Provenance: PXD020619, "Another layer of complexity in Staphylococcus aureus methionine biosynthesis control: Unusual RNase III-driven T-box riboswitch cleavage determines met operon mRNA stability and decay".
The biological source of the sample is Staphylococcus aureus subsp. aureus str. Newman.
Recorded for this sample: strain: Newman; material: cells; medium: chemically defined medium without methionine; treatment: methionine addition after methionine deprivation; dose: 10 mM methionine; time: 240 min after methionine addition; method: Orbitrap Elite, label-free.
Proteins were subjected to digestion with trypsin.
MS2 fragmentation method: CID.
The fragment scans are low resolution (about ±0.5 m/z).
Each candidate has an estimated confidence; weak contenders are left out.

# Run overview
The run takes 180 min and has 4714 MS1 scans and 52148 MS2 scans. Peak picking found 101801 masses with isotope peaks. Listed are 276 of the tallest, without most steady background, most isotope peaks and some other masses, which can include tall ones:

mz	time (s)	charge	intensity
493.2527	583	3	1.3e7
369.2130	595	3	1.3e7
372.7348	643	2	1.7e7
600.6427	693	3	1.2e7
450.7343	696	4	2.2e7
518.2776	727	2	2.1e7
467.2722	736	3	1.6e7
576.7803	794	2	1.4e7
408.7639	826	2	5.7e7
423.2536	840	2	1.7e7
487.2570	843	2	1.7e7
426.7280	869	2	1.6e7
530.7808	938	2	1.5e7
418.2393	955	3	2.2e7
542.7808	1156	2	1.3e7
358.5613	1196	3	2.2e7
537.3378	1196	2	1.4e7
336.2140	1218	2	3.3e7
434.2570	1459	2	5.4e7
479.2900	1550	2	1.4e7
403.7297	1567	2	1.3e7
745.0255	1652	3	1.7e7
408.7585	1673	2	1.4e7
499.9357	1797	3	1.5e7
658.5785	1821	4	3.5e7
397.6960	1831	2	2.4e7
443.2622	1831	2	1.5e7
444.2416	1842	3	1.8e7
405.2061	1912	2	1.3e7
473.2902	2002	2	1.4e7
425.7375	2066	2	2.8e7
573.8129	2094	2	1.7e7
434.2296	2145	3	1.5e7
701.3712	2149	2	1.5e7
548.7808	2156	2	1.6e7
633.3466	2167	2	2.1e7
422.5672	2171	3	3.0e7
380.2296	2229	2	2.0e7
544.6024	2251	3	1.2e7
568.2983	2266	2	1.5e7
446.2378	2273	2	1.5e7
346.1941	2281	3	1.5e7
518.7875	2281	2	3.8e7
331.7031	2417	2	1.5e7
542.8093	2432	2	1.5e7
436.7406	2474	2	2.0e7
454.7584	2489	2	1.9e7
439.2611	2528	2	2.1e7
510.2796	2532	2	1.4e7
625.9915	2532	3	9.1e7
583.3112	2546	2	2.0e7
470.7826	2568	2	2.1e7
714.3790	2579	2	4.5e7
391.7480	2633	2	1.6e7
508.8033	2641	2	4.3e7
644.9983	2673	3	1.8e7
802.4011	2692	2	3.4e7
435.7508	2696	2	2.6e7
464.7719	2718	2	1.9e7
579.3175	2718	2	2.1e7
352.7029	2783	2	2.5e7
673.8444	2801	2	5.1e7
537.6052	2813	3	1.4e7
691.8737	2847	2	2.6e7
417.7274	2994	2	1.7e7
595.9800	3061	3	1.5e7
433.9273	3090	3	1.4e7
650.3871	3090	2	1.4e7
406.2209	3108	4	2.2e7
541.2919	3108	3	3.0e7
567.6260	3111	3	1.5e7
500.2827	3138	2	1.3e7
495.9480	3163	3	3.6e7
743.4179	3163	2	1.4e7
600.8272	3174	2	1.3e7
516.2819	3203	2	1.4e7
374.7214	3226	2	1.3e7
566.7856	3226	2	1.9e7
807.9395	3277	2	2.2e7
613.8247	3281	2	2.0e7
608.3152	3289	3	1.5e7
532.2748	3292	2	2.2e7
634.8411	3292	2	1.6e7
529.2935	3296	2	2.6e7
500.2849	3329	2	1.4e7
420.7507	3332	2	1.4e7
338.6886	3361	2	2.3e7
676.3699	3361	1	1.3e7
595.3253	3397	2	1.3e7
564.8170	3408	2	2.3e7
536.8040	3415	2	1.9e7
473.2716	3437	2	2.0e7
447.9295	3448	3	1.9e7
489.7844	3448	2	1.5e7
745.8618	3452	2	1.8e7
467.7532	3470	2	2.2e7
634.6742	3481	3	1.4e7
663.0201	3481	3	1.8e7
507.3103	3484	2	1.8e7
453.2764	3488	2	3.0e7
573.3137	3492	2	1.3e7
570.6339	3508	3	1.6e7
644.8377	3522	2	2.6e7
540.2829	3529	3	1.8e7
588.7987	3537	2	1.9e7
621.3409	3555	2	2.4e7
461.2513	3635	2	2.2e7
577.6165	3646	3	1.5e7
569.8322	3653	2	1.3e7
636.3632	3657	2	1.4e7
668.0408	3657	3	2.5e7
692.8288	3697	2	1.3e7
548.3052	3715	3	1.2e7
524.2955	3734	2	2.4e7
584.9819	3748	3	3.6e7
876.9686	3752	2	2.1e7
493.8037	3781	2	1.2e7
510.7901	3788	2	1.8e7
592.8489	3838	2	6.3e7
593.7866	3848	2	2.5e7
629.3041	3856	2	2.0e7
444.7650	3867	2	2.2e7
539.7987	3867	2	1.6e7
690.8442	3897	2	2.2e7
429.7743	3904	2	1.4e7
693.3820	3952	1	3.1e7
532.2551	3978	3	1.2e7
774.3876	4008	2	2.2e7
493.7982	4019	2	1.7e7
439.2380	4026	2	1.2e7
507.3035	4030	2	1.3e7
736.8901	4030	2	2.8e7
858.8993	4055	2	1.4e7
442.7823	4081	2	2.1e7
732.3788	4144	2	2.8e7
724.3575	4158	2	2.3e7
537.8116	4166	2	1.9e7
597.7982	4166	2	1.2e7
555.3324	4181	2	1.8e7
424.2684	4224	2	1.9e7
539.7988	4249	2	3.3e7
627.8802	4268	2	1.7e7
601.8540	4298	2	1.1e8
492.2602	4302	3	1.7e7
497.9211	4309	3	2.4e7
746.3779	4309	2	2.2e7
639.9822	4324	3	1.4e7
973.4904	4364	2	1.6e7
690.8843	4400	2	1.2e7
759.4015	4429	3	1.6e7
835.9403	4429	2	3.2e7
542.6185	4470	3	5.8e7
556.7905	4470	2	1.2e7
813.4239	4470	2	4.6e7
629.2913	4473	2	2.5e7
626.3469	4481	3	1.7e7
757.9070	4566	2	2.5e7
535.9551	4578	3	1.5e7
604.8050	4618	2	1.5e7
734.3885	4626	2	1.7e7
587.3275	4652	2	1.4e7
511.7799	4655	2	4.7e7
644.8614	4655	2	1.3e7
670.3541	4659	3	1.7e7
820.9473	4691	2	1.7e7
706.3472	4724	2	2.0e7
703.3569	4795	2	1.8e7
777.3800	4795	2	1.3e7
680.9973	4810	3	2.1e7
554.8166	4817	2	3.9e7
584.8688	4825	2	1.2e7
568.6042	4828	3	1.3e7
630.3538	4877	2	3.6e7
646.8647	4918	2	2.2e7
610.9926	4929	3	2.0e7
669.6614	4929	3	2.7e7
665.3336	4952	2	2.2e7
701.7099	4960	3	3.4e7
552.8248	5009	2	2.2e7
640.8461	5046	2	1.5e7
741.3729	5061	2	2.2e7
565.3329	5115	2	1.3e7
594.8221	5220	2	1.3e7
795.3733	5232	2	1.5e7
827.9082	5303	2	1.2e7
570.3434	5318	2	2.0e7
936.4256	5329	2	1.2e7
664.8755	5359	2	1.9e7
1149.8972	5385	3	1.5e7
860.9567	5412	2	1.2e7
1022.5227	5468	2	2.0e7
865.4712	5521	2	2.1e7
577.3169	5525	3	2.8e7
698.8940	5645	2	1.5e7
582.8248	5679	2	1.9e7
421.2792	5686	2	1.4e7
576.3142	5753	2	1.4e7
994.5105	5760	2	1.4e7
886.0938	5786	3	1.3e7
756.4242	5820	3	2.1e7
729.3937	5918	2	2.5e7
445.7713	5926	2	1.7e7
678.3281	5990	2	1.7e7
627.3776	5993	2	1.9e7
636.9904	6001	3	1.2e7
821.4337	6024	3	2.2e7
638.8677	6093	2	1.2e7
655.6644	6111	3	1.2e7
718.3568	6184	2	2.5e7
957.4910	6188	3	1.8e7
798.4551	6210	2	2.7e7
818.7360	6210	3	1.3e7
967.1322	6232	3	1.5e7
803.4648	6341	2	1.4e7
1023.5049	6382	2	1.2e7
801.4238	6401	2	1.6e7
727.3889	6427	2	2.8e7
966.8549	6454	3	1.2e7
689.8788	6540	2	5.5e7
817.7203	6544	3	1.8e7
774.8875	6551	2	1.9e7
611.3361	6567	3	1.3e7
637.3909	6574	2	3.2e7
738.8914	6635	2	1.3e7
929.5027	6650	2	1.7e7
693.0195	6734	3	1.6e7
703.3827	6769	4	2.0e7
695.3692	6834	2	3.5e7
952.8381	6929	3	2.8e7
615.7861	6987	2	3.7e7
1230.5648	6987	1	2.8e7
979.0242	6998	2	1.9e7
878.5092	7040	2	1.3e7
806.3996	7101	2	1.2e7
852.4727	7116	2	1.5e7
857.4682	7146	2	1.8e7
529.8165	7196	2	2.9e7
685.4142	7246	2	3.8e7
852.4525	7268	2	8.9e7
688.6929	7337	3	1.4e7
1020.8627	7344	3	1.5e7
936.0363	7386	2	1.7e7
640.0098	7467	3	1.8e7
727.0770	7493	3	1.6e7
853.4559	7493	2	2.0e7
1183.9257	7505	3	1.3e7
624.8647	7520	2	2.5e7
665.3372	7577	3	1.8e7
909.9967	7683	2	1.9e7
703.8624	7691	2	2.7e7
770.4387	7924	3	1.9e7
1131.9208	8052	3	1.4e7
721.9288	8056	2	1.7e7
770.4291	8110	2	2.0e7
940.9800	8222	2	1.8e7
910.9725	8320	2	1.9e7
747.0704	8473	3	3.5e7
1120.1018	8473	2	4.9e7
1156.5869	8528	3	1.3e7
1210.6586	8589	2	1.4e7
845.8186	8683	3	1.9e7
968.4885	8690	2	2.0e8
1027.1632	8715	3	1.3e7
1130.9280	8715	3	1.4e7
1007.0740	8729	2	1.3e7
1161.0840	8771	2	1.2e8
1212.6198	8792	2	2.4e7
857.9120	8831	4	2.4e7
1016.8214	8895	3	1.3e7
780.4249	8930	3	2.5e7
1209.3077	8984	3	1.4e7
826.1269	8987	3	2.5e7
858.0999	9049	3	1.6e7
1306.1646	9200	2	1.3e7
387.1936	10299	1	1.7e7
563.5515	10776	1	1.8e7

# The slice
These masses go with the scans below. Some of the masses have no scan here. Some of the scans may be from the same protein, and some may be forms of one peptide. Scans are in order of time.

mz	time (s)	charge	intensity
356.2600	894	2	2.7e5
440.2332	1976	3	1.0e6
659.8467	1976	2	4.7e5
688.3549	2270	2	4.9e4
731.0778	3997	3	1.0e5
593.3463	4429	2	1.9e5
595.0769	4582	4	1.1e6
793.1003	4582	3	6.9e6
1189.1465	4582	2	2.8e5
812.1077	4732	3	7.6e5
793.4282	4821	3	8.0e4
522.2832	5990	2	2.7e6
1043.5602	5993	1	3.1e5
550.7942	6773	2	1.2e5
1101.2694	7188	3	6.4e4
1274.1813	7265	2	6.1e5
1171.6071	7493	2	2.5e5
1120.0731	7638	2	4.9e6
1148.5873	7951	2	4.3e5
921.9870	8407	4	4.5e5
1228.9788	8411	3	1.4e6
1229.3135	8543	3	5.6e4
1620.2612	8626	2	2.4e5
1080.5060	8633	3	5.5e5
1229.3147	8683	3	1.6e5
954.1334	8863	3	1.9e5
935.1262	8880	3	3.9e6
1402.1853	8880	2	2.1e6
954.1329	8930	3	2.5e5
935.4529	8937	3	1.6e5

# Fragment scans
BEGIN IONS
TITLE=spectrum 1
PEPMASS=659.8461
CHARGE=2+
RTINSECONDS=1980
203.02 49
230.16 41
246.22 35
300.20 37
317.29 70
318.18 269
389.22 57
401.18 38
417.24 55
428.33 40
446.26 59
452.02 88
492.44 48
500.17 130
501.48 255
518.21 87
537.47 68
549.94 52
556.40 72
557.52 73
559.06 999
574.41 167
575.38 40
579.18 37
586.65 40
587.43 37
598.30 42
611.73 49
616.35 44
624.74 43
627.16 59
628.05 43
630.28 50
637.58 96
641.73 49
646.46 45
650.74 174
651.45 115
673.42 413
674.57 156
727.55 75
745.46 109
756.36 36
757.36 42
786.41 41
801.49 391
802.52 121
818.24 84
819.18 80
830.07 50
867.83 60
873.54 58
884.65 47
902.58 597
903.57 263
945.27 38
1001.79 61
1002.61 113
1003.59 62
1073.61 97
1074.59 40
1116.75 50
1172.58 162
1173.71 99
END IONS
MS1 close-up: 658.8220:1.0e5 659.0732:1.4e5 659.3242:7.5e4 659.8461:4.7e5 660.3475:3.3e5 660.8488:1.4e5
First choice: SDDVTKVQEAVK
Match probability: 0.99
Competing matches: none in contention
Source protein: Phosphate acetyltransferase (pta, P65862)
Interpreted peaks: b(2) at 203.02, y(2) at 246.22, y(3) at 317.29, b(3) at 318.18, a(4) at 389.22, b(4) at 417.24, y(4)-H2O at 428.33, y(4) at 446.26, y(8)^2 at 452.02, b(5)-H2O at 500.17, y(9)^2 at 501.48, b(5) at 518.21, y(5)-H2O at 556.40, y(10)^2 at 559.06, y(5) at 574.41, y(5) 13C at 575.38, y(11)^2 at 616.35, b(6) at 646.46, precursor-H2O^2 at 650.74, y(6) at 673.42, y(6) 13C at 674.57, b(7)-H2O at 727.55, b(7) at 745.46, y(7) at 801.49, y(7) 13C at 802.52, b(8) at 873.54, y(8)-H2O at 884.65, y(8) at 902.58, y(8) 13C at 903.57, y(9) at 1001.79, b(9) at 1002.61, b(9) 13C at 1003.59, b(10) at 1073.61, b(10) 13C at 1074.59, y(10) at 1116.75, b(11) at 1172.58, b(11) 13C at 1173.71

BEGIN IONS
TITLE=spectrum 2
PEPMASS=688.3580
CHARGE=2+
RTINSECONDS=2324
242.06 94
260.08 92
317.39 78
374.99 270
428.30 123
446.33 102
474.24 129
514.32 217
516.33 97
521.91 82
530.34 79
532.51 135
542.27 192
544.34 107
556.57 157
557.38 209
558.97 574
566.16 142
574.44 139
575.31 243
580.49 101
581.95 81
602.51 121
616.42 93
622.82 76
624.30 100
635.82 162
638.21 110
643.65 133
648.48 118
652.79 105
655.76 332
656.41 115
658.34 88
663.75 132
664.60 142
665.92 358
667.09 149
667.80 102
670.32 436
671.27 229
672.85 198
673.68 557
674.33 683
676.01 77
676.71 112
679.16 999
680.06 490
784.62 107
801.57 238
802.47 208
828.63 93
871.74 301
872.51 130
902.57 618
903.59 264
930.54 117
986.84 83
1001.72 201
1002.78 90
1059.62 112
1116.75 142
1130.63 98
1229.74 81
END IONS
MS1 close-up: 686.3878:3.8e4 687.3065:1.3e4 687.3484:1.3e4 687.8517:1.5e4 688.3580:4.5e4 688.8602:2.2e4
Relative to scan 1, this peptide measures about 57.02 Da heavier. Recurring here: that scan's y(5), y(6), y(7), y(8), y(9), y(10), y(10)^2 and y(11)^2. Shifted by that mass: scan 1's b(2) to 260.08, b(4) to 474.24, b(5) to 575.31, b(8) to 930.54, b(9) to 1059.62.
First choice: (cam)-SDDVTKVQEAVK
Match probability: 0.80
Competing matches: none in contention
Source protein: Phosphate acetyltransferase (pta, P65862), if the peptide is right
Interpreted peaks: b(2)-H2O at 242.06, b(2) at 260.08, y(3) at 317.39, y(4)-H2O at 428.30, y(4) at 446.33, b(4) at 474.24, b(9)^2 at 530.34, y(5)-NH3 or b(5)-H2O at 557.38, y(10)^2 at 558.97, y(5) at 574.44, b(5) at 575.31, y(11)^2 at 616.42, y(6)-NH3 at 656.41, y(6) at 673.68, precursor-H2O^2 at 679.16, y(7) at 801.57, y(8) at 902.57, y(8) 13C at 903.59, b(8) at 930.54, y(9) at 1001.72, y(9) 13C at 1002.78, b(9) at 1059.62, y(10) at 1116.75, b(10) at 1130.63, b(11) at 1229.74

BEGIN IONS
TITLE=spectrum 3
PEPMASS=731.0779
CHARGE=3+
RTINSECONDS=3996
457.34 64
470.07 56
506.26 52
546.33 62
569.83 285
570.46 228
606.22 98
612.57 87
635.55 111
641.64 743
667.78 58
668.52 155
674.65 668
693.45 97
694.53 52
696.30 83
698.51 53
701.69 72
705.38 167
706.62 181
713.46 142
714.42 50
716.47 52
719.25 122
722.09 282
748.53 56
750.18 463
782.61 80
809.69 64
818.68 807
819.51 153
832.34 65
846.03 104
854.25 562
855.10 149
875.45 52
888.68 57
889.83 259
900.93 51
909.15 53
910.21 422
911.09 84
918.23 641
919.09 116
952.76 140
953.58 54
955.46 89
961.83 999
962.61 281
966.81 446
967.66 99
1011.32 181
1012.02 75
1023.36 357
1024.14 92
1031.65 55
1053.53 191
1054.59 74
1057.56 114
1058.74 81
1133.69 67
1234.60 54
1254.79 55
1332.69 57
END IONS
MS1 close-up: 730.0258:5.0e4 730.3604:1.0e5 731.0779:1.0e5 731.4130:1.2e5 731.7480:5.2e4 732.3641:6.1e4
First choice: GLVSGAAHSTGDTVRPALQIIK
Match probability: 0.99
Competing matches: none in contention
Source protein: Phosphate acetyltransferase (pta, P65862)
Interpreted peaks: y(16)^3 or y(10)^2 at 569.83, y(18)^3 at 612.57, y(19)^3 at 641.64, y(6)-NH3 or y(20)-H2O^3 at 668.52, y(20)^3 at 674.65, b(8) at 693.45, b(8) 13C at 694.53, b(15)^2 at 705.38, y(13)^2 at 706.62, y(14)^2 at 750.18, y(7) at 782.61, y(15)^2 at 818.68, b(18)^2 at 846.03, y(16)^2 at 854.25, y(17)^2 at 889.83, b(19)-H2O^2 at 900.93, y(18)-H2O^2 at 909.15, b(19)^2 at 910.21, y(18)^2 at 918.23, y(19)-H2O^2 at 952.76, y(19)^2 at 961.83, b(20)^2 at 966.81, y(20)^2 at 1011.32, b(21)^2 at 1023.36, b(12) at 1053.53, b(12) 13C at 1054.59

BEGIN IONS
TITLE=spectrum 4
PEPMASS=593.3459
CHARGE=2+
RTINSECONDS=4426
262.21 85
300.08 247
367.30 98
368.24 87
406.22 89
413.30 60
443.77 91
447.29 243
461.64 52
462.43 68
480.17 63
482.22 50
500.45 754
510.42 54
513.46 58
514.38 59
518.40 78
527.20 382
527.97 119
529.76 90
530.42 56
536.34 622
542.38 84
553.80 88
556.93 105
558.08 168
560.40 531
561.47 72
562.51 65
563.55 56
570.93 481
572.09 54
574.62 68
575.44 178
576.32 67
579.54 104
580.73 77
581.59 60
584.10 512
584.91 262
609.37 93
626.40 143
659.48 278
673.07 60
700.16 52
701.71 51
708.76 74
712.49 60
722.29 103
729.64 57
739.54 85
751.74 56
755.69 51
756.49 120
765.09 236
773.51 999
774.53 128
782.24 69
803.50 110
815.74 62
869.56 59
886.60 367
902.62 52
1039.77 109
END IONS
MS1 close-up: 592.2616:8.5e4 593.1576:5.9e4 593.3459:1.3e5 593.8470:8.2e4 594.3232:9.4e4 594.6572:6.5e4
First choice: ADLLNVLK(cam)DK
Match probability: 0.85
Competing matches: ADLLNVLKD(cam)K (prob. 0.05)
The doubt is over which residue is modified.
Source protein: Phosphate acetyltransferase (pta, P65862)
Interpreted peaks, taking the likeliest candidate: y(2) at 262.21, b(3) at 300.08, b(4) at 413.30, y(7)^2 at 443.77, y(3) at 447.29, y(8)^2 at 500.45, b(5)-NH3 at 510.42, b(5) at 527.20, y(4)-H2O at 542.38, y(9)^2 at 558.08, y(4) at 560.40, y(4) 13C at 561.47, precursor-H2O^2 at 584.10, b(6)-NH3 at 609.37, b(6) at 626.40, y(5) at 659.48, b(7) at 739.54, y(6)-NH3 at 756.49, y(6) at 773.51, y(6) 13C at 774.53, y(7)-NH3 at 869.56, y(7) at 886.60, b(9) at 1039.77

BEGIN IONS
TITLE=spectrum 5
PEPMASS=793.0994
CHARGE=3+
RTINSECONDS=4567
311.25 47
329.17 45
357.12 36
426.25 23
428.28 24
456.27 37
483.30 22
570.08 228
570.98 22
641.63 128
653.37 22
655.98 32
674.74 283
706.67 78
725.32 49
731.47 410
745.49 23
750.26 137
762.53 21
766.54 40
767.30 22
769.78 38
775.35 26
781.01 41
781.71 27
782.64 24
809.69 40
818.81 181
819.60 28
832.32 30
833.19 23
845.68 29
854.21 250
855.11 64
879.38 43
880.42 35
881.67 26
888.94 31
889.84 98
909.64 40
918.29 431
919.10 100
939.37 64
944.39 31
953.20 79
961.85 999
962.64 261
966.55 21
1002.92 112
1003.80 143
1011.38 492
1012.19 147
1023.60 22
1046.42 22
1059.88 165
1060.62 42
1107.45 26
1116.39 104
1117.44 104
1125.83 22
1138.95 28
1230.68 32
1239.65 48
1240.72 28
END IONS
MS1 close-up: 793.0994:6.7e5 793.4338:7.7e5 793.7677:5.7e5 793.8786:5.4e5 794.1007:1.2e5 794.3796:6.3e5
Compared with scan 3, the neutral mass is about 186.06 Da heavier. Shared peaks include that scan's y(15)^2, y(16)^2, y(17)^2, y(18)^2, y(19)^2, y(19)^3, y(20)^2 and y(20)^3. Shifted by that mass, divided by the ion's charge: that scan's b(8) to 879.38 (b(10) here), b(12) to 1239.65 (b(14) here), b(19)^2 to 1002.92 (b(21)^2 here), b(20)^2 to 1059.88 (b(22)^2 here), b(21)^2 to 1116.39 (b(23)^2 here).
First choice: ADGLVSGAAHSTGDTVRPALQIIK
Match probability: 0.99
Competing matches: none in contention
Source protein: Phosphate acetyltransferase (pta, P65862)
Interpreted peaks: b(4) at 357.12, b(5) at 456.27, y(4)-H2O at 483.30, y(10)^2 or y(16)^3 at 570.08, y(19)^3 at 641.63, b(8)-H2O at 653.37, y(12)^2 at 655.98, y(20)^3 at 674.74, y(22)^3 at 731.47, y(14)^2 at 750.26, y(15)^2 at 818.81, y(16)^2 at 854.21, b(10) at 879.38, y(17)^2 at 889.84, y(18)^2 at 918.29, y(19)^2 at 961.85, b(11) at 966.55, b(21)^2 at 1002.92, y(20)^2 at 1011.38, b(22)^2 at 1059.88, b(23)^2 at 1116.39, b(14) at 1239.65, b(14) 13C at 1240.72

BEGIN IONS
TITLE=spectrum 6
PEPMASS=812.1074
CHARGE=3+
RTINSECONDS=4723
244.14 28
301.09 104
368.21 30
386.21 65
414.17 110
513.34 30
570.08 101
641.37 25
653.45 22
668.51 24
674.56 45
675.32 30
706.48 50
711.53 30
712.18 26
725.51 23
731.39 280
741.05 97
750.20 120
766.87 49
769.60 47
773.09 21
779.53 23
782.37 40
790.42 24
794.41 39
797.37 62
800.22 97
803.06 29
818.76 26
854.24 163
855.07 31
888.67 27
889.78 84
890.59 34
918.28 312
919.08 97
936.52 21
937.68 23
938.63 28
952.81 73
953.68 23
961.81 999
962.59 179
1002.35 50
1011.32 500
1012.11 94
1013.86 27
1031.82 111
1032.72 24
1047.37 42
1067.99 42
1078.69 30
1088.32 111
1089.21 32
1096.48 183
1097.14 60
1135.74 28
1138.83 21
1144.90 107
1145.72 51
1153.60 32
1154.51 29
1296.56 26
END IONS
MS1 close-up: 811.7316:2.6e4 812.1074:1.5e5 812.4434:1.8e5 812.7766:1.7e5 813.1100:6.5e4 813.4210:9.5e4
Relative to scan 5, this peptide measures about 57.02 Da heavier. Shared peaks include scan 5's y(14)^2, y(16)^2, y(17)^2, y(18)^2, y(19)^2, y(20)^2 and y(22)^3. Shifted by that mass, divided by the ion's charge: scan 5's b(4) to 414.17, b(5) to 513.34, b(10) to 936.52, b(14) to 1296.56, b(21)^2 to 1031.82.
First choice: (cam)-ADGLVSGAAHSTGDTVRPALQIIK
Match probability: 0.85
Competing matches: none in contention
Source protein: Phosphate acetyltransferase (pta, P65862)
Interpreted peaks: b(2) at 244.14, b(3) at 301.09, b(4) at 414.17, b(5) at 513.34, y(10)^2 or y(16)^3 at 570.08, y(22)^3 at 731.39, y(14)-H2O^2 at 741.05, y(14)^2 at 750.20, y(16)^2 at 854.24, y(17)^2 at 889.78, y(18)^2 at 918.28, b(10) at 936.52, y(8) at 938.63, y(19)^2 at 961.81, y(20)^2 at 1011.32, b(21)^2 at 1031.82, b(22)^2 at 1088.32, y(22)^2 at 1096.48, y(10) at 1138.83, b(23)^2 or y(23)-H2O^2 at 1144.90, b(14) at 1296.56

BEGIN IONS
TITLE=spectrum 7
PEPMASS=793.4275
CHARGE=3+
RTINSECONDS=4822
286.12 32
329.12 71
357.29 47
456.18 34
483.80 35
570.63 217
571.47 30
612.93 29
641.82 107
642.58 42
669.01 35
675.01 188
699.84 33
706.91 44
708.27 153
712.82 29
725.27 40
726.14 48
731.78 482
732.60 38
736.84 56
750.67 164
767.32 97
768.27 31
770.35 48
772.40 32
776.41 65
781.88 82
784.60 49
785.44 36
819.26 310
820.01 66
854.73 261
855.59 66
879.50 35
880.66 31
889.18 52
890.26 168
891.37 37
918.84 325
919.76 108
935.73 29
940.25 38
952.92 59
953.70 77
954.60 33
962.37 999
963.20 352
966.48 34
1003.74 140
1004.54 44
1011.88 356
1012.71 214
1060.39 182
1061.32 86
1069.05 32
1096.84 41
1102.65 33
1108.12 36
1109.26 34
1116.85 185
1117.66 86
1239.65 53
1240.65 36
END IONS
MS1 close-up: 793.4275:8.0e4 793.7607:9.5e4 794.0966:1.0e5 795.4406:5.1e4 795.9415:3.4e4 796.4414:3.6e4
Compared with scan 5, the neutral mass is about 0.98 Da heavier. Shared peaks include scan 5's b(14), b(23)^2, y(14)^2, y(15)^2, y(17)^2, y(19)^3, y(20)^3 and y(22)^3.
First choice: ADGLVSGAAHSTGDTVRPALQ(deam)IIK
Match probability: 0.90
Competing matches: none in contention
Source protein: Phosphate acetyltransferase (pta, P65862)
Interpreted peaks: b(4) at 357.29, b(5) at 456.18, b(11)^2 at 483.80, y(10)^2 at 570.63, y(19)^3 at 641.82, y(20)^3 at 675.01, y(22)^3 at 731.78, y(14)^2 at 750.67, y(15)^2 at 819.26, y(16)^2 at 854.73, b(10) at 879.50, y(17)^2 at 890.26, y(18)^2 at 918.84, y(19)^2 at 962.37, b(11) at 966.48, b(21)^2 at 1003.74, y(20)^2 at 1011.88, b(22)^2 at 1060.39, y(22)^2 at 1096.84, b(23)^2 at 1116.85, b(14) at 1239.65, b(14) 13C at 1240.65

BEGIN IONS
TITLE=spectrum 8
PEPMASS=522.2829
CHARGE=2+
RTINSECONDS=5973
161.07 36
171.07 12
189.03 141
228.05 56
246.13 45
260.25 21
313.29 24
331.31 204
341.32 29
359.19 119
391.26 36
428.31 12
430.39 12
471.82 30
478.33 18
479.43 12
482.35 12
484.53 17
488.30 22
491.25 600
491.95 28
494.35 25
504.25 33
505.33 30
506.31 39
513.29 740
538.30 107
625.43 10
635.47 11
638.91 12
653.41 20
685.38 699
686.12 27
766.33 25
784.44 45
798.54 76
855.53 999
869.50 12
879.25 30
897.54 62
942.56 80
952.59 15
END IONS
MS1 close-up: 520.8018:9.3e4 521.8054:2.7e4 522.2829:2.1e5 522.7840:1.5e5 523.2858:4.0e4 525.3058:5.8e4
First choice: TSGIFFMIK
Match probability: 0.99
Competing matches: none in contention
Source protein: Phosphate acetyltransferase (pta, P65862)
Interpreted peaks: a(2) at 161.07, b(2)-H2O at 171.07, b(2) at 189.03, b(3)-H2O at 228.05, b(3) at 246.13, y(2) at 260.25, a(4) at 331.31, b(4)-H2O at 341.32, b(4) at 359.19, y(3) at 391.26, y(8)^2 at 471.82, b(5)-H2O at 488.30, b(5) at 506.31, precursor-H2O^2 at 513.29, y(4) at 538.30, b(6) at 653.41, y(5) at 685.38, b(7)-H2O at 766.33, b(7) at 784.44, y(6) at 798.54, y(7) at 855.53, b(8) at 897.54, y(8) at 942.56

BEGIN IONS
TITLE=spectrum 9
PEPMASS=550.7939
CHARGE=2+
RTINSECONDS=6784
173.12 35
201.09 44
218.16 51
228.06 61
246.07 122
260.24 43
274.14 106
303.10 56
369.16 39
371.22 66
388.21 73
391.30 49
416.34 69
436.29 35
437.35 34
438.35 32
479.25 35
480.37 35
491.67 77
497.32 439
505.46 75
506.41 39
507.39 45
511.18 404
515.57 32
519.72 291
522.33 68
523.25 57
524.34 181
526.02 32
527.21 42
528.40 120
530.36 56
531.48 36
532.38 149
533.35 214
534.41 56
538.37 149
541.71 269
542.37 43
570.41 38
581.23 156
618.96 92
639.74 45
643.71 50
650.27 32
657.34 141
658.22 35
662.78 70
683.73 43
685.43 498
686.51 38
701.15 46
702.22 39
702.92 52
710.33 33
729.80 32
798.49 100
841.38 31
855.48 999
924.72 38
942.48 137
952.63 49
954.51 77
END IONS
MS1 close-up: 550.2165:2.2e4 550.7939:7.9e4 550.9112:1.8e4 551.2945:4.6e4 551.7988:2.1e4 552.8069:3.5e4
Compared with scan 8, this peptide measures about 57.02 Da heavier. Shared peaks include scan 8's y(2), y(3), y(4), y(5), y(6), y(7) and y(8). Moved by the same mass: scan 8's b(2) to 246.07, b(3) to 303.10, b(4) to 416.34, b(6) to 710.33, b(7) to 841.38.
First choice: (cam)-TSGIFFMIK
Match probability: 0.75
Competing matches: none in contention
Source protein: Phosphate acetyltransferase (pta, P65862), if the peptide is right
Interpreted peaks: a(2) at 218.16, b(2)-H2O at 228.06, b(2) at 246.07, y(2) at 260.24, b(3) at 303.10, a(4) at 388.21, y(3) at 391.30, b(4) at 416.34, y(4) at 538.37, precursor-H2O^2 at 541.71, y(5) at 685.43, y(5) 13C at 686.51, b(6) at 710.33, y(6) at 798.49, b(7) at 841.38, y(7) at 855.48, y(8) at 942.48, b(8) at 954.51

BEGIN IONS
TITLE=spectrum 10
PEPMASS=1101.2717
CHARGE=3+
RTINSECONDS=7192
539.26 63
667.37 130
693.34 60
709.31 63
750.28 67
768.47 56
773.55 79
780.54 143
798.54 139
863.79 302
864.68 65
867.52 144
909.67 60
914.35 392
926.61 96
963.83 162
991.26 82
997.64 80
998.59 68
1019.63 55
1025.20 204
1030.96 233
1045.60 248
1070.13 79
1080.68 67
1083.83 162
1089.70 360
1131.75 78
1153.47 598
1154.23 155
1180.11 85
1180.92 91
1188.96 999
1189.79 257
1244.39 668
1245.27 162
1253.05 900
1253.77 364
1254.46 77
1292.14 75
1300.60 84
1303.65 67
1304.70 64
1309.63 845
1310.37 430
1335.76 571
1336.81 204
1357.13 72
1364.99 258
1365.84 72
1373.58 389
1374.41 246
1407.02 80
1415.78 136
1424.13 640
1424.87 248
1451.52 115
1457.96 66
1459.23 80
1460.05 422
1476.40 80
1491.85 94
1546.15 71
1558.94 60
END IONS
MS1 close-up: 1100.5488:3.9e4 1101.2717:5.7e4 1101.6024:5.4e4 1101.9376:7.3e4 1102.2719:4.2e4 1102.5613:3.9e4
First choice: VLTAATQLQATDYVTPIVLGDETKVQSLAQK
Match probability: 0.90
Competing matches: none in contention
Source protein: Phosphate acetyltransferase (pta, P65862)
Interpreted peaks: b(6)-H2O at 539.26, b(7)-H2O at 667.37, y(7) at 773.55, b(8) at 798.54, y(16)^2 at 863.79, y(17)^2 at 914.35, b(9) at 926.61, y(18)^2 at 963.83, b(10) at 997.64, b(20)-H2O^2 at 1019.63, y(29)^3 at 1030.96, b(11)-H2O at 1080.68, y(10) at 1131.75, y(21)^2 at 1153.47, y(22)^2 at 1188.96, y(23)^2 at 1253.05, y(12) at 1303.65, y(12) 13C at 1304.70, y(24)^2 at 1309.63, y(25)^2 at 1373.58, y(26)^2 at 1424.13, y(27)^2 at 1459.23, b(15)-H2O at 1558.94

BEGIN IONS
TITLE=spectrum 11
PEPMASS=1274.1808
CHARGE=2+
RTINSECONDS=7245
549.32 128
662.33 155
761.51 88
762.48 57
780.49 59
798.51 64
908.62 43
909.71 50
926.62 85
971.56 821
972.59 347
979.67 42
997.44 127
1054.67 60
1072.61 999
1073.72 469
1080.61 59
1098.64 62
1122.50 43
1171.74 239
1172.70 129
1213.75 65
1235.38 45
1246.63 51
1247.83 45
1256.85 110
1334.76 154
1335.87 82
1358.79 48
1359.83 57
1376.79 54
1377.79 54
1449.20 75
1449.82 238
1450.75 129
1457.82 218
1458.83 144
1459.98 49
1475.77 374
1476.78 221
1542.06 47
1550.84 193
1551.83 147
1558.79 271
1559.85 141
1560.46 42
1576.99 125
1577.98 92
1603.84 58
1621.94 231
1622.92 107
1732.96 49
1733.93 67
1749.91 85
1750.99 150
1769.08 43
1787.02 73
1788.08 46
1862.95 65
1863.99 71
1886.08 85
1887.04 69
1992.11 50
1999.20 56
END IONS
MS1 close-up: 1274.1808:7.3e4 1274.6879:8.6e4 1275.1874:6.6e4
Against scan 10, the neutral mass is about 754.45 Da lighter. Shared peaks include that scan's b(8), b(9) and b(10). Moved by the same mass: that scan's y(12) to 549.32 (y(5) here).
First choice: VLTAATQLQATDYVTPIVLGDETK
Match probability: 0.99
Competing matches: none in contention
Source protein: Phosphate acetyltransferase (pta, P65862)
Interpreted peaks: y(5) at 549.32, y(6) at 662.33, y(7) at 761.51, b(8)-H2O at 780.49, b(8) at 798.51, b(9)-H2O at 908.62, b(9) at 926.62, y(9) at 971.56, y(9) 13C at 972.59, b(10)-H2O at 979.67, b(10) at 997.44, y(10)-H2O at 1054.67, y(10) at 1072.61, y(10) 13C at 1073.72, b(11)-H2O at 1080.61, b(11) at 1098.64, y(11) at 1171.74, y(11) 13C at 1172.70, b(12) at 1213.75, y(12) at 1334.76, y(12) 13C at 1335.87, b(13)-H2O at 1358.79, b(13)-NH3 at 1359.83, b(13) at 1376.79, b(13) 13C at 1377.79, y(13) at 1449.82, y(13) 13C at 1450.75, b(14)-H2O at 1457.82, b(14) at 1475.77, b(14) 13C at 1476.78, y(14) at 1550.84, y(14) 13C at 1551.83, b(15)-H2O at 1558.79, b(15) at 1576.99, b(15) 13C at 1577.98, y(15)-H2O at 1603.84, y(15) at 1621.94, y(15) 13C at 1622.92, y(16)-NH3 at 1732.96, y(16) at 1749.91, b(17)-H2O at 1769.08, b(17) at 1787.02, b(17) 13C at 1788.08, y(17) at 1862.95, y(17) 13C at 1863.99, b(18) at 1886.08, b(18) 13C at 1887.04, b(19) at 1999.20

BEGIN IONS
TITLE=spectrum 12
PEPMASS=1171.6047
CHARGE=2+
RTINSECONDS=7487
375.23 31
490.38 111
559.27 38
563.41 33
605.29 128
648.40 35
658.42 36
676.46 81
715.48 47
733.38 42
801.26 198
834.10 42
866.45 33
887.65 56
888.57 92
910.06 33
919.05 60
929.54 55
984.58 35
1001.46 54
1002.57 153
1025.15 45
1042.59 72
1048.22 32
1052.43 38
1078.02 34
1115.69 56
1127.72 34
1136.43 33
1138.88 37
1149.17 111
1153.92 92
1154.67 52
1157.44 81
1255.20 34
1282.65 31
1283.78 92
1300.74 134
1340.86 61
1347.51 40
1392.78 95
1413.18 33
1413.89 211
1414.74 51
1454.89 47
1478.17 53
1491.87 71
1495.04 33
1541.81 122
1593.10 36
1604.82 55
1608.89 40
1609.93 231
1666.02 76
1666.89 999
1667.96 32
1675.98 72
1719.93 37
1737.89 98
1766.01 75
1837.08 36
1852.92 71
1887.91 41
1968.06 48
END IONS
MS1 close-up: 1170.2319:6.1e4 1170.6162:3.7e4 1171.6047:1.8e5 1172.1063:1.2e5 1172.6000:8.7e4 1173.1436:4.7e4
First choice: LGGYDAVGPVLQGLNSPVN(deam)DLSR
Match probability: 0.98
Competing matches: none in contention
Source protein: Phosphate acetyltransferase (pta, P65862)
Interpreted peaks: y(3) at 375.23, y(4) at 490.38, b(6)-H2O at 559.27, y(5) at 605.29, a(7) at 648.40, b(7)-H2O at 658.42, b(7) at 676.46, b(8)-H2O at 715.48, b(8) at 733.38, y(7) at 801.26, y(16)^2 at 834.10, y(8) at 888.57, y(18)^2 at 919.05, b(10) at 929.54, y(9)-H2O at 984.58, y(9) at 1002.57, b(11) at 1042.59, y(10) at 1115.69, y(11)-H2O at 1154.67, y(12)-H2O at 1282.65, y(12)-NH3 at 1283.78, y(12) at 1300.74, b(14) at 1340.86, y(13) at 1413.89, y(13) 13C at 1414.74, b(15) at 1454.89, y(14)-H2O at 1495.04, b(16) at 1541.81, y(15) at 1609.93, y(16) at 1666.89, y(16) 13C at 1667.96, b(18)-H2O at 1719.93, b(18) at 1737.89, y(17) at 1766.01, y(18) at 1837.08, b(19) at 1852.92, b(20) at 1968.06

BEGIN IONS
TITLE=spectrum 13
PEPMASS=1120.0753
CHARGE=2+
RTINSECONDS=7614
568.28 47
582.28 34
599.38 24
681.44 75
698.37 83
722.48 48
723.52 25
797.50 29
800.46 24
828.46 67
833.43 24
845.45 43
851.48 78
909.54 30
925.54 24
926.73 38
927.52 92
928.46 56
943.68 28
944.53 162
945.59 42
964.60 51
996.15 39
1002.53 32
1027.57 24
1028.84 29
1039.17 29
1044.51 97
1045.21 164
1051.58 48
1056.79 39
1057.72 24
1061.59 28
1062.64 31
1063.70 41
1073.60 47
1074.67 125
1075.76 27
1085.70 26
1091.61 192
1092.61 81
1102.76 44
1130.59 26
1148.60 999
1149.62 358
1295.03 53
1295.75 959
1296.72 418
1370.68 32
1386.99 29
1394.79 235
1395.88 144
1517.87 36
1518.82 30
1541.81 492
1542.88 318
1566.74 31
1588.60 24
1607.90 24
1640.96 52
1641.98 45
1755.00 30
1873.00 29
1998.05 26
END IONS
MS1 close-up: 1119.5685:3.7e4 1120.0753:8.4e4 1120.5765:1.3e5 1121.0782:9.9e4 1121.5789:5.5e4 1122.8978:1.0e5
First choice: LQGDANVFVFPSLEAGNIGYK
Match probability: 0.80
Competing matches: IQGDANVFVFPSLEAGNIGYK (prob. 0.15)
The sequence fits with Ile and with Leu.
Source protein: Phosphate acetyltransferase (pta, P65862)
Interpreted peaks, taking the likeliest candidate: b(6)-NH3 at 582.28, b(6) at 599.38, b(7)-NH3 at 681.44, b(7) at 698.37, y(7) at 722.48, y(7) 13C at 723.52, b(8)-NH3 at 828.46, y(8)-H2O at 833.43, b(8) at 845.45, y(8) at 851.48, b(9)-NH3 at 927.52, b(9)-NH3 13C at 928.46, b(9) at 944.53, b(9) 13C at 945.59, y(9) at 964.60, y(10) at 1051.58, b(10)-H2O at 1073.60, b(10)-NH3 at 1074.67, b(10)-NH3 13C at 1075.76, b(10) at 1091.61, b(10) 13C at 1092.61, y(11)-H2O at 1130.59, y(11) at 1148.60, y(11) 13C at 1149.62, y(12) at 1295.75, y(12) 13C at 1296.72, b(13)-H2O at 1370.68, y(13) at 1394.79, y(13) 13C at 1395.88, b(14) at 1517.87, b(14) 13C at 1518.82, y(14) at 1541.81, y(14) 13C at 1542.88, y(15) at 1640.96, y(15) 13C at 1641.98, y(16) at 1755.00, b(18) at 1873.00, y(19) at 1998.05

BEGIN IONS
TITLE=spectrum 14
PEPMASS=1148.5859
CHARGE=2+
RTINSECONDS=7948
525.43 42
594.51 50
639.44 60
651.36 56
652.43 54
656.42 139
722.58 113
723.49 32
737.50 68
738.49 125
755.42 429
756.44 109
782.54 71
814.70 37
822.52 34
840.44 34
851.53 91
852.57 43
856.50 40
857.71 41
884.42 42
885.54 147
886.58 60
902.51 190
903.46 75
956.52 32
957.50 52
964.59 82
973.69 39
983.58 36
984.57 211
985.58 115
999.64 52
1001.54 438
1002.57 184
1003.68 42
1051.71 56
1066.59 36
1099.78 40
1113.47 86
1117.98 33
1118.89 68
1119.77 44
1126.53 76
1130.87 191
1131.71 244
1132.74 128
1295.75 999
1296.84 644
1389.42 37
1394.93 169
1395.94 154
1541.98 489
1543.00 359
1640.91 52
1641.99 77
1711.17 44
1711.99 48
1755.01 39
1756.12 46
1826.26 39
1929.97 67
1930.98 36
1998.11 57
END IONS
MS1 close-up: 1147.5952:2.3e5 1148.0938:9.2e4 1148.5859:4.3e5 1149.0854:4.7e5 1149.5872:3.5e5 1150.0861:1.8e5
First choice: (cam)-LQGDANVFVFPSLEAGNIGYK
Match probability: 0.50
Competing matches: (cam)-IQGDANVFVFPSLEAGNIGYK (prob. 0.05); LQGD(cam)ANVFVFPSLEAGNIGYK (prob. 0.05)
Source protein: Phosphate acetyltransferase (pta, P65862), if the peptide is right
Interpreted peaks, taking the likeliest candidate: b(5)-NH3 at 525.43, y(5) at 594.51, y(6) at 651.36, b(6) at 656.42, y(7) at 722.58, y(7) 13C at 723.49, b(7)-H2O at 737.50, b(7)-NH3 at 738.49, b(7) at 755.42, b(7) 13C at 756.44, y(8) at 851.53, y(8) 13C at 852.57, b(8)-H2O at 884.42, b(8)-NH3 at 885.54, b(8)-NH3 13C at 886.58, b(8) at 902.51, b(8) 13C at 903.46, y(9) at 964.59, a(9) at 973.69, b(9)-H2O at 983.58, b(9)-NH3 at 984.57, b(9)-NH3 13C at 985.58, y(19)^2 at 999.64, b(9) at 1001.54, b(9) 13C at 1002.57, y(10) at 1051.71, b(10)-NH3 or y(11)-NH3 at 1131.71, y(12) at 1295.75, y(12) 13C at 1296.84, y(13) at 1394.93, y(13) 13C at 1395.94, y(14) at 1541.98, y(14) 13C at 1543.00, y(15) at 1640.91, y(16) at 1755.01, y(16) 13C at 1756.12, b(18) at 1929.97, b(18) 13C at 1930.98, y(19) at 1998.11

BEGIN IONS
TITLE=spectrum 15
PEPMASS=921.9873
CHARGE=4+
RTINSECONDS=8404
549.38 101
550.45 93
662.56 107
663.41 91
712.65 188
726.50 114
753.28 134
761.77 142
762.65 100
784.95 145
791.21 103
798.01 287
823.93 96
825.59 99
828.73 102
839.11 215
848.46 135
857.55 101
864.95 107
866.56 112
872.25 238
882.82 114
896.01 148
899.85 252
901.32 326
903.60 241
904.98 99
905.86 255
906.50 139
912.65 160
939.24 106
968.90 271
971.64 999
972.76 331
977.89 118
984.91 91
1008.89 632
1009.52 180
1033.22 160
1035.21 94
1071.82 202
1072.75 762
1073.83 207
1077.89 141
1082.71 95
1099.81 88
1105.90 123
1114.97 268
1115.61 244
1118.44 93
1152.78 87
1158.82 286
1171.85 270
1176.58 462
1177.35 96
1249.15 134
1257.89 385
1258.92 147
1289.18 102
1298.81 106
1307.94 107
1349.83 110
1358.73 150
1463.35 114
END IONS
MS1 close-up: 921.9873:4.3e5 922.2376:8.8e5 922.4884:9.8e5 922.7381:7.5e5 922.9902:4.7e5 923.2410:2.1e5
Compared with scan 11, this peptide measures about 1137.57 Da heavier. Recurring here: scan 11's y(5), y(6), y(9), y(10) and y(11).
First choice: IVLPEGEDERVLTAATQLQATDYVTPIVLGDETK
Match probability: 0.90
Competing matches: none in contention
Source protein: Phosphate acetyltransferase (pta, P65862)
Interpreted peaks: y(5) at 549.38, y(6) at 662.56, b(13)^2 at 726.50, y(8)-NH3 at 857.55, b(18)^2 at 968.90, y(9) at 971.64, y(9) 13C at 972.76, y(10) at 1072.75, y(10) 13C at 1073.83, y(11) at 1171.85, b(22)^2 at 1176.58, b(23)^2 at 1257.89

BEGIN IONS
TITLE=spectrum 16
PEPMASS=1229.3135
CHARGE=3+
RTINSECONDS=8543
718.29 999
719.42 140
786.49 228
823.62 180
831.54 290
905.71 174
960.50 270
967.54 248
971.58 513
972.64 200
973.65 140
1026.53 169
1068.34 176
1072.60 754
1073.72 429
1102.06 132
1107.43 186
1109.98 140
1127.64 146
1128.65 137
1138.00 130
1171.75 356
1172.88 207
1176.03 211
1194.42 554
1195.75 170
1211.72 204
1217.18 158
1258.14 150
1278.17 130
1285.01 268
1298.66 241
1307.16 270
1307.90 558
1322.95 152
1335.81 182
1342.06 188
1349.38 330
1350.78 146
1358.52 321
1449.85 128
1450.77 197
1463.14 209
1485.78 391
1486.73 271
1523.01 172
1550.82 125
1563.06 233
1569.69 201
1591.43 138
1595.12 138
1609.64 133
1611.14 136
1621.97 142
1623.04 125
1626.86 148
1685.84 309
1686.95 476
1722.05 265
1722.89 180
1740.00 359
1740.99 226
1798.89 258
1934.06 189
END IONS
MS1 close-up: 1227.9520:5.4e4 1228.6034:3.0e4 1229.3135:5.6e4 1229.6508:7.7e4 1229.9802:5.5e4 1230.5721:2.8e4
First choice: IVLPEGEDERVLTAATQLQATDYVTPIVLGDETK via the M+1 peak
Match probability: 0.80
Competing matches: none in contention
Source protein: Phosphate acetyltransferase (pta, P65862), if the peptide is right
Interpreted peaks: y(9) at 971.58, y(9) 13C at 972.64, y(28)^3 at 1026.53, b(20)^2 at 1068.34, y(10) at 1072.60, y(10) 13C at 1073.72, y(11) at 1171.75, y(11) 13C at 1172.88, b(22)^2 at 1176.03, b(24)^2 at 1307.16, b(12) at 1350.78, y(13) at 1449.85, b(27)^2 at 1463.14, b(14) at 1523.01, y(14) at 1550.82, y(15) at 1621.97, y(15) 13C at 1623.04

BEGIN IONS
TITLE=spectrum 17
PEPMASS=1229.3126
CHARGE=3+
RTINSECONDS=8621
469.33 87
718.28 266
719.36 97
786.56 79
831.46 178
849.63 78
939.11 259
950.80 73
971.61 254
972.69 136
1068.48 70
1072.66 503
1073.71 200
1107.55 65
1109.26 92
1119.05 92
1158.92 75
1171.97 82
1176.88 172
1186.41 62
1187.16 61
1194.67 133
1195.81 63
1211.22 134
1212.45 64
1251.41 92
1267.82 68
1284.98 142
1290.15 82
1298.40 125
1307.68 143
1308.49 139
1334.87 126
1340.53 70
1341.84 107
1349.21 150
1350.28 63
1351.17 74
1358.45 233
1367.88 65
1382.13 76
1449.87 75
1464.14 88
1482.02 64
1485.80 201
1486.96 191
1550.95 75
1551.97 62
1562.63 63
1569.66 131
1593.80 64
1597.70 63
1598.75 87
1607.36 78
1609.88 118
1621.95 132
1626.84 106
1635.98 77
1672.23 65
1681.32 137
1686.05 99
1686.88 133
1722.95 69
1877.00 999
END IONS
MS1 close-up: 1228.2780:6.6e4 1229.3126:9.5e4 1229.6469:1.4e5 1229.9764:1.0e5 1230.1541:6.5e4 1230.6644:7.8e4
First choice: IVLPEGEDERVLTAATQ(deam)LQATDYVTPIVLGDETK
Match probability: 0.40
Competing matches: IVLPEGEDERVLTAATQLQ(deam)ATDYVTPIVLGDETK (prob. 0.40)
The doubt is over which residue is modified.
Source protein: Phosphate acetyltransferase (pta, P65862)
Interpreted peaks, taking the likeliest candidate: y(9) at 971.61, y(9) 13C at 972.69, y(10) at 1072.66, y(10) 13C at 1073.71, y(21)-H2O^2 at 1109.26, b(21)^2 at 1119.05, y(32)^3 at 1158.92, y(11) at 1171.97, b(22)^2 at 1176.88, b(24)^2 at 1307.68, y(12) at 1334.87, b(25)-H2O^2 at 1349.21, b(25)^2 at 1358.45, y(13) at 1449.87, y(14) at 1550.95, y(14) 13C at 1551.97, b(29)^2 at 1569.66, b(15) at 1593.80, y(15) at 1621.95, y(31)^2 at 1681.32

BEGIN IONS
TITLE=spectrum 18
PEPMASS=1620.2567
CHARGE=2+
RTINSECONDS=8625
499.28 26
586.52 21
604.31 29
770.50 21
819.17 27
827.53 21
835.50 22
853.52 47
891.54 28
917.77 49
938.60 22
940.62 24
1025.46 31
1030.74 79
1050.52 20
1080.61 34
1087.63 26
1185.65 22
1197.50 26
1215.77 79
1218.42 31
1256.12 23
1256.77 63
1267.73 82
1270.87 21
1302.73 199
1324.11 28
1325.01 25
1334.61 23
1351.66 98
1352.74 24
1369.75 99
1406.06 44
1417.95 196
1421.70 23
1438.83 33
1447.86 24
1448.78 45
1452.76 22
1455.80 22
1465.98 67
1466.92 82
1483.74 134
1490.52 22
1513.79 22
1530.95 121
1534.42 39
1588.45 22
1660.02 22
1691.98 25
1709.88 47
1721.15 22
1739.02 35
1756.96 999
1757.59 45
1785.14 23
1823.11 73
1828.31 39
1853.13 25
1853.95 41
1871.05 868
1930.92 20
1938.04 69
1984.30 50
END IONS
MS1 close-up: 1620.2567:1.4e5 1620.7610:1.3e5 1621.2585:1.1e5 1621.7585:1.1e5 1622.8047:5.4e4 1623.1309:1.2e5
First choice: GDEQYIFGDC(cam)AINPELDSQGLAEIAVESAK
Match probability: 0.99
Competing matches: none in contention
Source protein: Phosphate acetyltransferase (pta, P65862)
Interpreted peaks: y(6)-H2O at 586.52, y(6) at 604.31, b(7)-H2O at 835.50, b(7) at 853.52, y(9) at 917.77, b(9) at 1025.46, y(10) at 1030.74, y(11) at 1087.63, b(10) at 1185.65, y(12) at 1215.77, b(11) at 1256.77, y(24)^2 at 1267.73, y(13) at 1302.73, b(12)-H2O at 1351.66, b(12) at 1369.75, y(26)^2 at 1406.06, y(14) at 1417.95, a(13) at 1455.80, b(13)-NH3 at 1466.92, b(13) at 1483.74, y(15) at 1530.95, y(28)^2 at 1534.42, y(16) at 1660.02, b(15)-H2O at 1691.98, b(15) at 1709.88, y(17)-H2O at 1739.02, y(17) at 1756.96, b(16) at 1823.11, y(18)-H2O at 1853.13, y(18) at 1871.05, b(17) at 1938.04, y(19) at 1984.30

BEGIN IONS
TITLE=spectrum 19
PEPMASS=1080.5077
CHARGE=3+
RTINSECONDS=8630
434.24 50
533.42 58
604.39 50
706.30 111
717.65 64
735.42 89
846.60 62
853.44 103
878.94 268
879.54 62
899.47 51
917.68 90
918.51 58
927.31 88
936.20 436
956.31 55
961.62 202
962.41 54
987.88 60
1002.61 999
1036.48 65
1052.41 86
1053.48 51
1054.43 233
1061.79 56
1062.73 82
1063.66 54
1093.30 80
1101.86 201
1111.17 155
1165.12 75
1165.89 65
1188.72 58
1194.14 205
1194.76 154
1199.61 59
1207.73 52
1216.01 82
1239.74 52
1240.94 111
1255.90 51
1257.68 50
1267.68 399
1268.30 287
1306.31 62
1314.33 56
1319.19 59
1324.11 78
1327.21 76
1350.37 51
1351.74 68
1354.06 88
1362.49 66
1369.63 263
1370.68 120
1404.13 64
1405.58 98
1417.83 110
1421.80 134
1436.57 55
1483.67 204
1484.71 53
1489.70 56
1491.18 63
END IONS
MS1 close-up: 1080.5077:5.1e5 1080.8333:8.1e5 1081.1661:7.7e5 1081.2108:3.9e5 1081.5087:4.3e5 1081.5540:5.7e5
The same neutral mass as scan 18, in a different charge state and at about the same time. Recurring here: that scan's b(7), b(12), b(13), y(6), y(9), y(14), y(24)^2 and y(26)^2.
First choice: GDEQYIFGDC(cam)AINPELDSQGLAEIAVESAK
Match probability: 0.99
Competing matches: none in contention
Source protein: Phosphate acetyltransferase (pta, P65862)
Interpreted peaks: y(4) at 434.24, y(5) at 533.42, y(6) at 604.39, b(6) at 706.30, b(7) at 853.44, y(17)^2 at 878.94, y(9)-H2O at 899.47, y(9) at 917.68, y(9) 13C at 918.51, y(18)^2 at 936.20, b(22)-H2O^2 at 1188.72, y(23)^2 at 1194.14, y(24)^2 at 1267.68, y(25)^2 at 1324.11, b(25)^2 at 1354.06, b(12) at 1369.63, b(12) 13C at 1370.68, y(26)^2 at 1405.58, y(14) at 1417.83, b(13) at 1483.67, b(13) 13C at 1484.71

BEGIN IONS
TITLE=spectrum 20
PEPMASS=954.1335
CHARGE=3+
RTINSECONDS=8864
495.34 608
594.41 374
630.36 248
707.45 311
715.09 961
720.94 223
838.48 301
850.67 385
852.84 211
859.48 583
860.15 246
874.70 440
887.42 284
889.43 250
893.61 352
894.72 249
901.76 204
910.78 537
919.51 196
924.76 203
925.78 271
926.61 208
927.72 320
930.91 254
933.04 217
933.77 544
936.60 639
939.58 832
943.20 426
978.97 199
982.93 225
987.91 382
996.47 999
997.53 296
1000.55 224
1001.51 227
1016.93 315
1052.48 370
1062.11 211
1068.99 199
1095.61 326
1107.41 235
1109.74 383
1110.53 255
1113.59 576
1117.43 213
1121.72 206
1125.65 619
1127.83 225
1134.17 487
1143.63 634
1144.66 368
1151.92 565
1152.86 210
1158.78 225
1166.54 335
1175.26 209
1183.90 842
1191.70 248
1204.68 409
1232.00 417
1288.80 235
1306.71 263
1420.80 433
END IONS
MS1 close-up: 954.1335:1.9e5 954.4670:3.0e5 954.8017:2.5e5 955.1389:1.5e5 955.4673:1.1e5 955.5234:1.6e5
First choice: no peptide assigned

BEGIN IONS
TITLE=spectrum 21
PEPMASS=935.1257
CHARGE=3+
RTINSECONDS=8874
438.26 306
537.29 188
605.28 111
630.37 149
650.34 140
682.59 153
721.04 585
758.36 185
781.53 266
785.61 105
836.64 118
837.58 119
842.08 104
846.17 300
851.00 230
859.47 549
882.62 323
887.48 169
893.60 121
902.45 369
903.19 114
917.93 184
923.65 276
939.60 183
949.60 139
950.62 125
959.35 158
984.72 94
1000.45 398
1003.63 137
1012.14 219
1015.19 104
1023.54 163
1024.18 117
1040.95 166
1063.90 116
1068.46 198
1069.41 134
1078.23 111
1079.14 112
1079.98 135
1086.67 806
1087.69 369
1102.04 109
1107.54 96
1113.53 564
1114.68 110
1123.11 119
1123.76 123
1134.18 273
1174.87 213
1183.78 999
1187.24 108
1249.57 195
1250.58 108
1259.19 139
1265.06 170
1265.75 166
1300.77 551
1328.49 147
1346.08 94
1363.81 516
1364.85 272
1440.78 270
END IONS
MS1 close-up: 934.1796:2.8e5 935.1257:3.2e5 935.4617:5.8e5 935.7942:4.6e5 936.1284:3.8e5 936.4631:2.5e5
First choice: ATEEQAQELLNNVNYFGTMLVYAGK
Match probability: 0.99
Competing matches: none in contention
Source protein: Phosphate acetyltransferase (pta, P65862)
Interpreted peaks: y(4) at 438.26, y(5) at 537.29, b(6) at 630.37, y(6) at 650.34, y(12)^2 at 682.59, b(13)^2 at 721.04, b(7) at 758.36, y(7) at 781.53, y(15)^2 at 846.17, b(15)^2 at 859.47, y(8) at 882.62, b(8) at 887.48, y(16)^2 at 902.45, y(9) at 939.60, y(17)^2 at 959.35, b(9) at 1000.45, b(18)^2 at 1012.14, y(18)^2 at 1023.54, y(10) at 1086.67, b(10) at 1113.53, b(10) 13C at 1114.68, y(20)^2 at 1123.11, b(20)^2 at 1134.18, b(21)^2 at 1183.78, y(21)^2 at 1187.24, y(11) at 1249.57, y(11) 13C at 1250.58, b(22)^2 at 1265.06, b(23)^2 at 1300.77, y(12) at 1363.81, y(12) 13C at 1364.85, b(13) at 1440.78

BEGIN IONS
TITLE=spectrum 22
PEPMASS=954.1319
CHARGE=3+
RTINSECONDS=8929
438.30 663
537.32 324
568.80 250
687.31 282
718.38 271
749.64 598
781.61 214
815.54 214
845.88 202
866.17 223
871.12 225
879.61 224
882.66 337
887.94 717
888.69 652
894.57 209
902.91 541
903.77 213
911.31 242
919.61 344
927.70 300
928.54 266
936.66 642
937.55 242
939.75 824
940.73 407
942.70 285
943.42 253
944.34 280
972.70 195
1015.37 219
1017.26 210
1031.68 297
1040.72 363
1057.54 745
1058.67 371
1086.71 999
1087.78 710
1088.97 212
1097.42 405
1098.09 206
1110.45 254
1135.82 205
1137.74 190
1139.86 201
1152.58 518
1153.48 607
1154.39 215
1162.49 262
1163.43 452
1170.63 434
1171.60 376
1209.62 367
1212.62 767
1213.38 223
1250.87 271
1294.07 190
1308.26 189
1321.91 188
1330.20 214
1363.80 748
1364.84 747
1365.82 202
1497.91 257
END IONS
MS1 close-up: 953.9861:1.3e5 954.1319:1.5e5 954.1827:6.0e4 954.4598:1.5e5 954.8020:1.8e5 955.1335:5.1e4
First choice: (cam)-ATEEQAQELLNNVNYFGTMLVYAGK
Match probability: 0.45
Competing matches: ATEE(cam)QAQELLNNVNYFGTMLVYAGK (prob. 0.10); ATE(cam)EQAQELLNNVNYFGTMLVYAGK (prob. 0.10)
The doubt is over which residue is modified.
Source protein: Phosphate acetyltransferase (pta, P65862), if the peptide is right
Interpreted peaks, taking the likeliest candidate: y(4) at 438.30, y(5) at 537.32, b(6) at 687.31, b(13)^2 at 749.64, y(7) at 781.61, b(7) at 815.54, y(15)^2 at 845.88, y(8) at 882.66, b(15)^2 at 887.94, y(16)^2 at 902.91, y(9) at 939.75, y(9) 13C at 940.73, b(18)-H2O^2 at 1031.68, b(18)^2 at 1040.72, b(9) at 1057.54, b(9) 13C at 1058.67, y(10) at 1086.71, b(10) at 1170.63, b(10) 13C at 1171.60, b(22)^2 at 1294.07, y(12) at 1363.80, y(12) 13C at 1364.84, b(13) at 1497.91

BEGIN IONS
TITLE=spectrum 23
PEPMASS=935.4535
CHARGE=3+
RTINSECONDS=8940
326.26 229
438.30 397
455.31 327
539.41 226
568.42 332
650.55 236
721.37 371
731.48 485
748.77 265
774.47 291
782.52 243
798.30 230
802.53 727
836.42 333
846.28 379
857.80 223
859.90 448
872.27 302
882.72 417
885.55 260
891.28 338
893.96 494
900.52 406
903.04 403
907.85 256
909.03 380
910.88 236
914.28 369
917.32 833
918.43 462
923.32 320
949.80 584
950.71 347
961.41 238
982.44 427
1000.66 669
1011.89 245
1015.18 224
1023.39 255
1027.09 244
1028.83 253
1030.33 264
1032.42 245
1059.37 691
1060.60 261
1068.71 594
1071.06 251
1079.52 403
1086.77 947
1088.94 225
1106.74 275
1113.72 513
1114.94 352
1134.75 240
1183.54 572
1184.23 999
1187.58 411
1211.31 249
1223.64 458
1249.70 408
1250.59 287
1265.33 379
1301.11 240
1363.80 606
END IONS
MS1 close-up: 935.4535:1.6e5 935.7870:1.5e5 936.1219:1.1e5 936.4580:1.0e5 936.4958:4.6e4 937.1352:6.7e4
Against scan 21, the neutral mass is about 0.98 Da heavier. Recurring here: scan 21's b(23)^2, y(4), y(6), y(8), y(10), y(11), y(12) and y(21)^2.
First choice: ATEEQAQELLN(deam)NVNYFGTMLVYAGK
Match probability: 0.55
Competing matches: ATEEQAQELLNN(deam)VNYFGTMLVYAGK (prob. 0.30)
The doubt is over which residue is modified.
Source protein: Phosphate acetyltransferase (pta, P65862)
Interpreted peaks, taking the likeliest candidate: y(4) at 438.30, y(6) at 650.55, b(13)^2 at 721.37, b(15)^2 at 859.90, y(8) at 882.72, y(16)^2 at 903.04, b(9) at 1000.66, y(18)-H2O^2 at 1015.18, y(10) at 1086.77, b(10) at 1113.72, b(20)^2 at 1134.75, b(21)^2 at 1184.23, y(21)^2 at 1187.58, y(11) at 1249.70, y(11) 13C at 1250.59, b(23)^2 at 1301.11, y(12) at 1363.80

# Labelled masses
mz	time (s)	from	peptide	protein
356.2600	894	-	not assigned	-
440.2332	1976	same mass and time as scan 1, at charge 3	SDDVTKVQEAVK	pta
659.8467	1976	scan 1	SDDVTKVQEAVK	pta
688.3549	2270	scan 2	(cam)-SDDVTKVQEAVK (uncertain)	pta, if the peptide is right
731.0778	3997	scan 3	GLVSGAAHSTGDTVRPALQIIK	pta
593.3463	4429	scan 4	ADLLNVLK(cam)DK (site uncertain)	pta
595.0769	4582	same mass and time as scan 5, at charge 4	ADGLVSGAAHSTGDTVRPALQIIK	pta
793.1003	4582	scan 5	ADGLVSGAAHSTGDTVRPALQIIK	pta
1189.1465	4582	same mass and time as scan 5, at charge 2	ADGLVSGAAHSTGDTVRPALQIIK	pta
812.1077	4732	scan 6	(cam)-ADGLVSGAAHSTGDTVRPALQIIK	pta
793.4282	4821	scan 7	ADGLVSGAAHSTGDTVRPALQ(deam)IIK	pta
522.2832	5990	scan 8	TSGIFFMIK	pta
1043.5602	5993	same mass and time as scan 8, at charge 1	TSGIFFMIK	pta
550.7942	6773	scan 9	(cam)-TSGIFFMIK (uncertain)	pta, if the peptide is right
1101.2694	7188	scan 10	VLTAATQLQATDYVTPIVLGDETKVQSLAQK	pta
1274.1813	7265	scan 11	VLTAATQLQATDYVTPIVLGDETK	pta
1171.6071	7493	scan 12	LGGYDAVGPVLQGLNSPVN(deam)DLSR	pta
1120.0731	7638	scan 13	LQGDANVFVFPSLEAGNIGYK (I or L uncertain)	pta
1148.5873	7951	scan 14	(cam)-LQGDANVFVFPSLEAGNIGYK (only a guess)	pta, if the peptide is right
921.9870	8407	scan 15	IVLPEGEDERVLTAATQLQATDYVTPIVLGDETK	pta
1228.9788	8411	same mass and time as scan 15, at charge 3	IVLPEGEDERVLTAATQLQATDYVTPIVLGDETK	pta
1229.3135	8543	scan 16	IVLPEGEDERVLTAATQLQATDYVTPIVLGDETK via the M+1 peak (uncertain)	pta, if the peptide is right
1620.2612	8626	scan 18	GDEQYIFGDC(cam)AINPELDSQGLAEIAVESAK	pta
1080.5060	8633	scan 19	GDEQYIFGDC(cam)AINPELDSQGLAEIAVESAK	pta
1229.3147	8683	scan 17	IVLPEGEDERVLTAATQ(deam)LQATDYVTPIVLGDETK (site uncertain)	pta
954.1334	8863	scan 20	not assigned	-
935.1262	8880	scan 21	ATEEQAQELLNNVNYFGTMLVYAGK	pta
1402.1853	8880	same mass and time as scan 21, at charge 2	ATEEQAQELLNNVNYFGTMLVYAGK	pta
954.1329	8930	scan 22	(cam)-ATEEQAQELLNNVNYFGTMLVYAGK (only a guess)	pta, if the peptide is right
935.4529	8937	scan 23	ATEEQAQELLN(deam)NVNYFGTMLVYAGK (site uncertain)	pta

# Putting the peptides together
- Scans 1, 3, 4, 5, 6, 7, 8, 10, 11, 12, 13, 15, 17, 18, 19, 21 and 23: 12 peptides of Phosphate acetyltransferase (pta, P65862). These scans cover residues 2-11, 19-59, 93-141, 149-187, 211-222, 261-281 and 286-308 of its 328 residues. Scans 2, 9, 14, 16 and 22 may belong here too.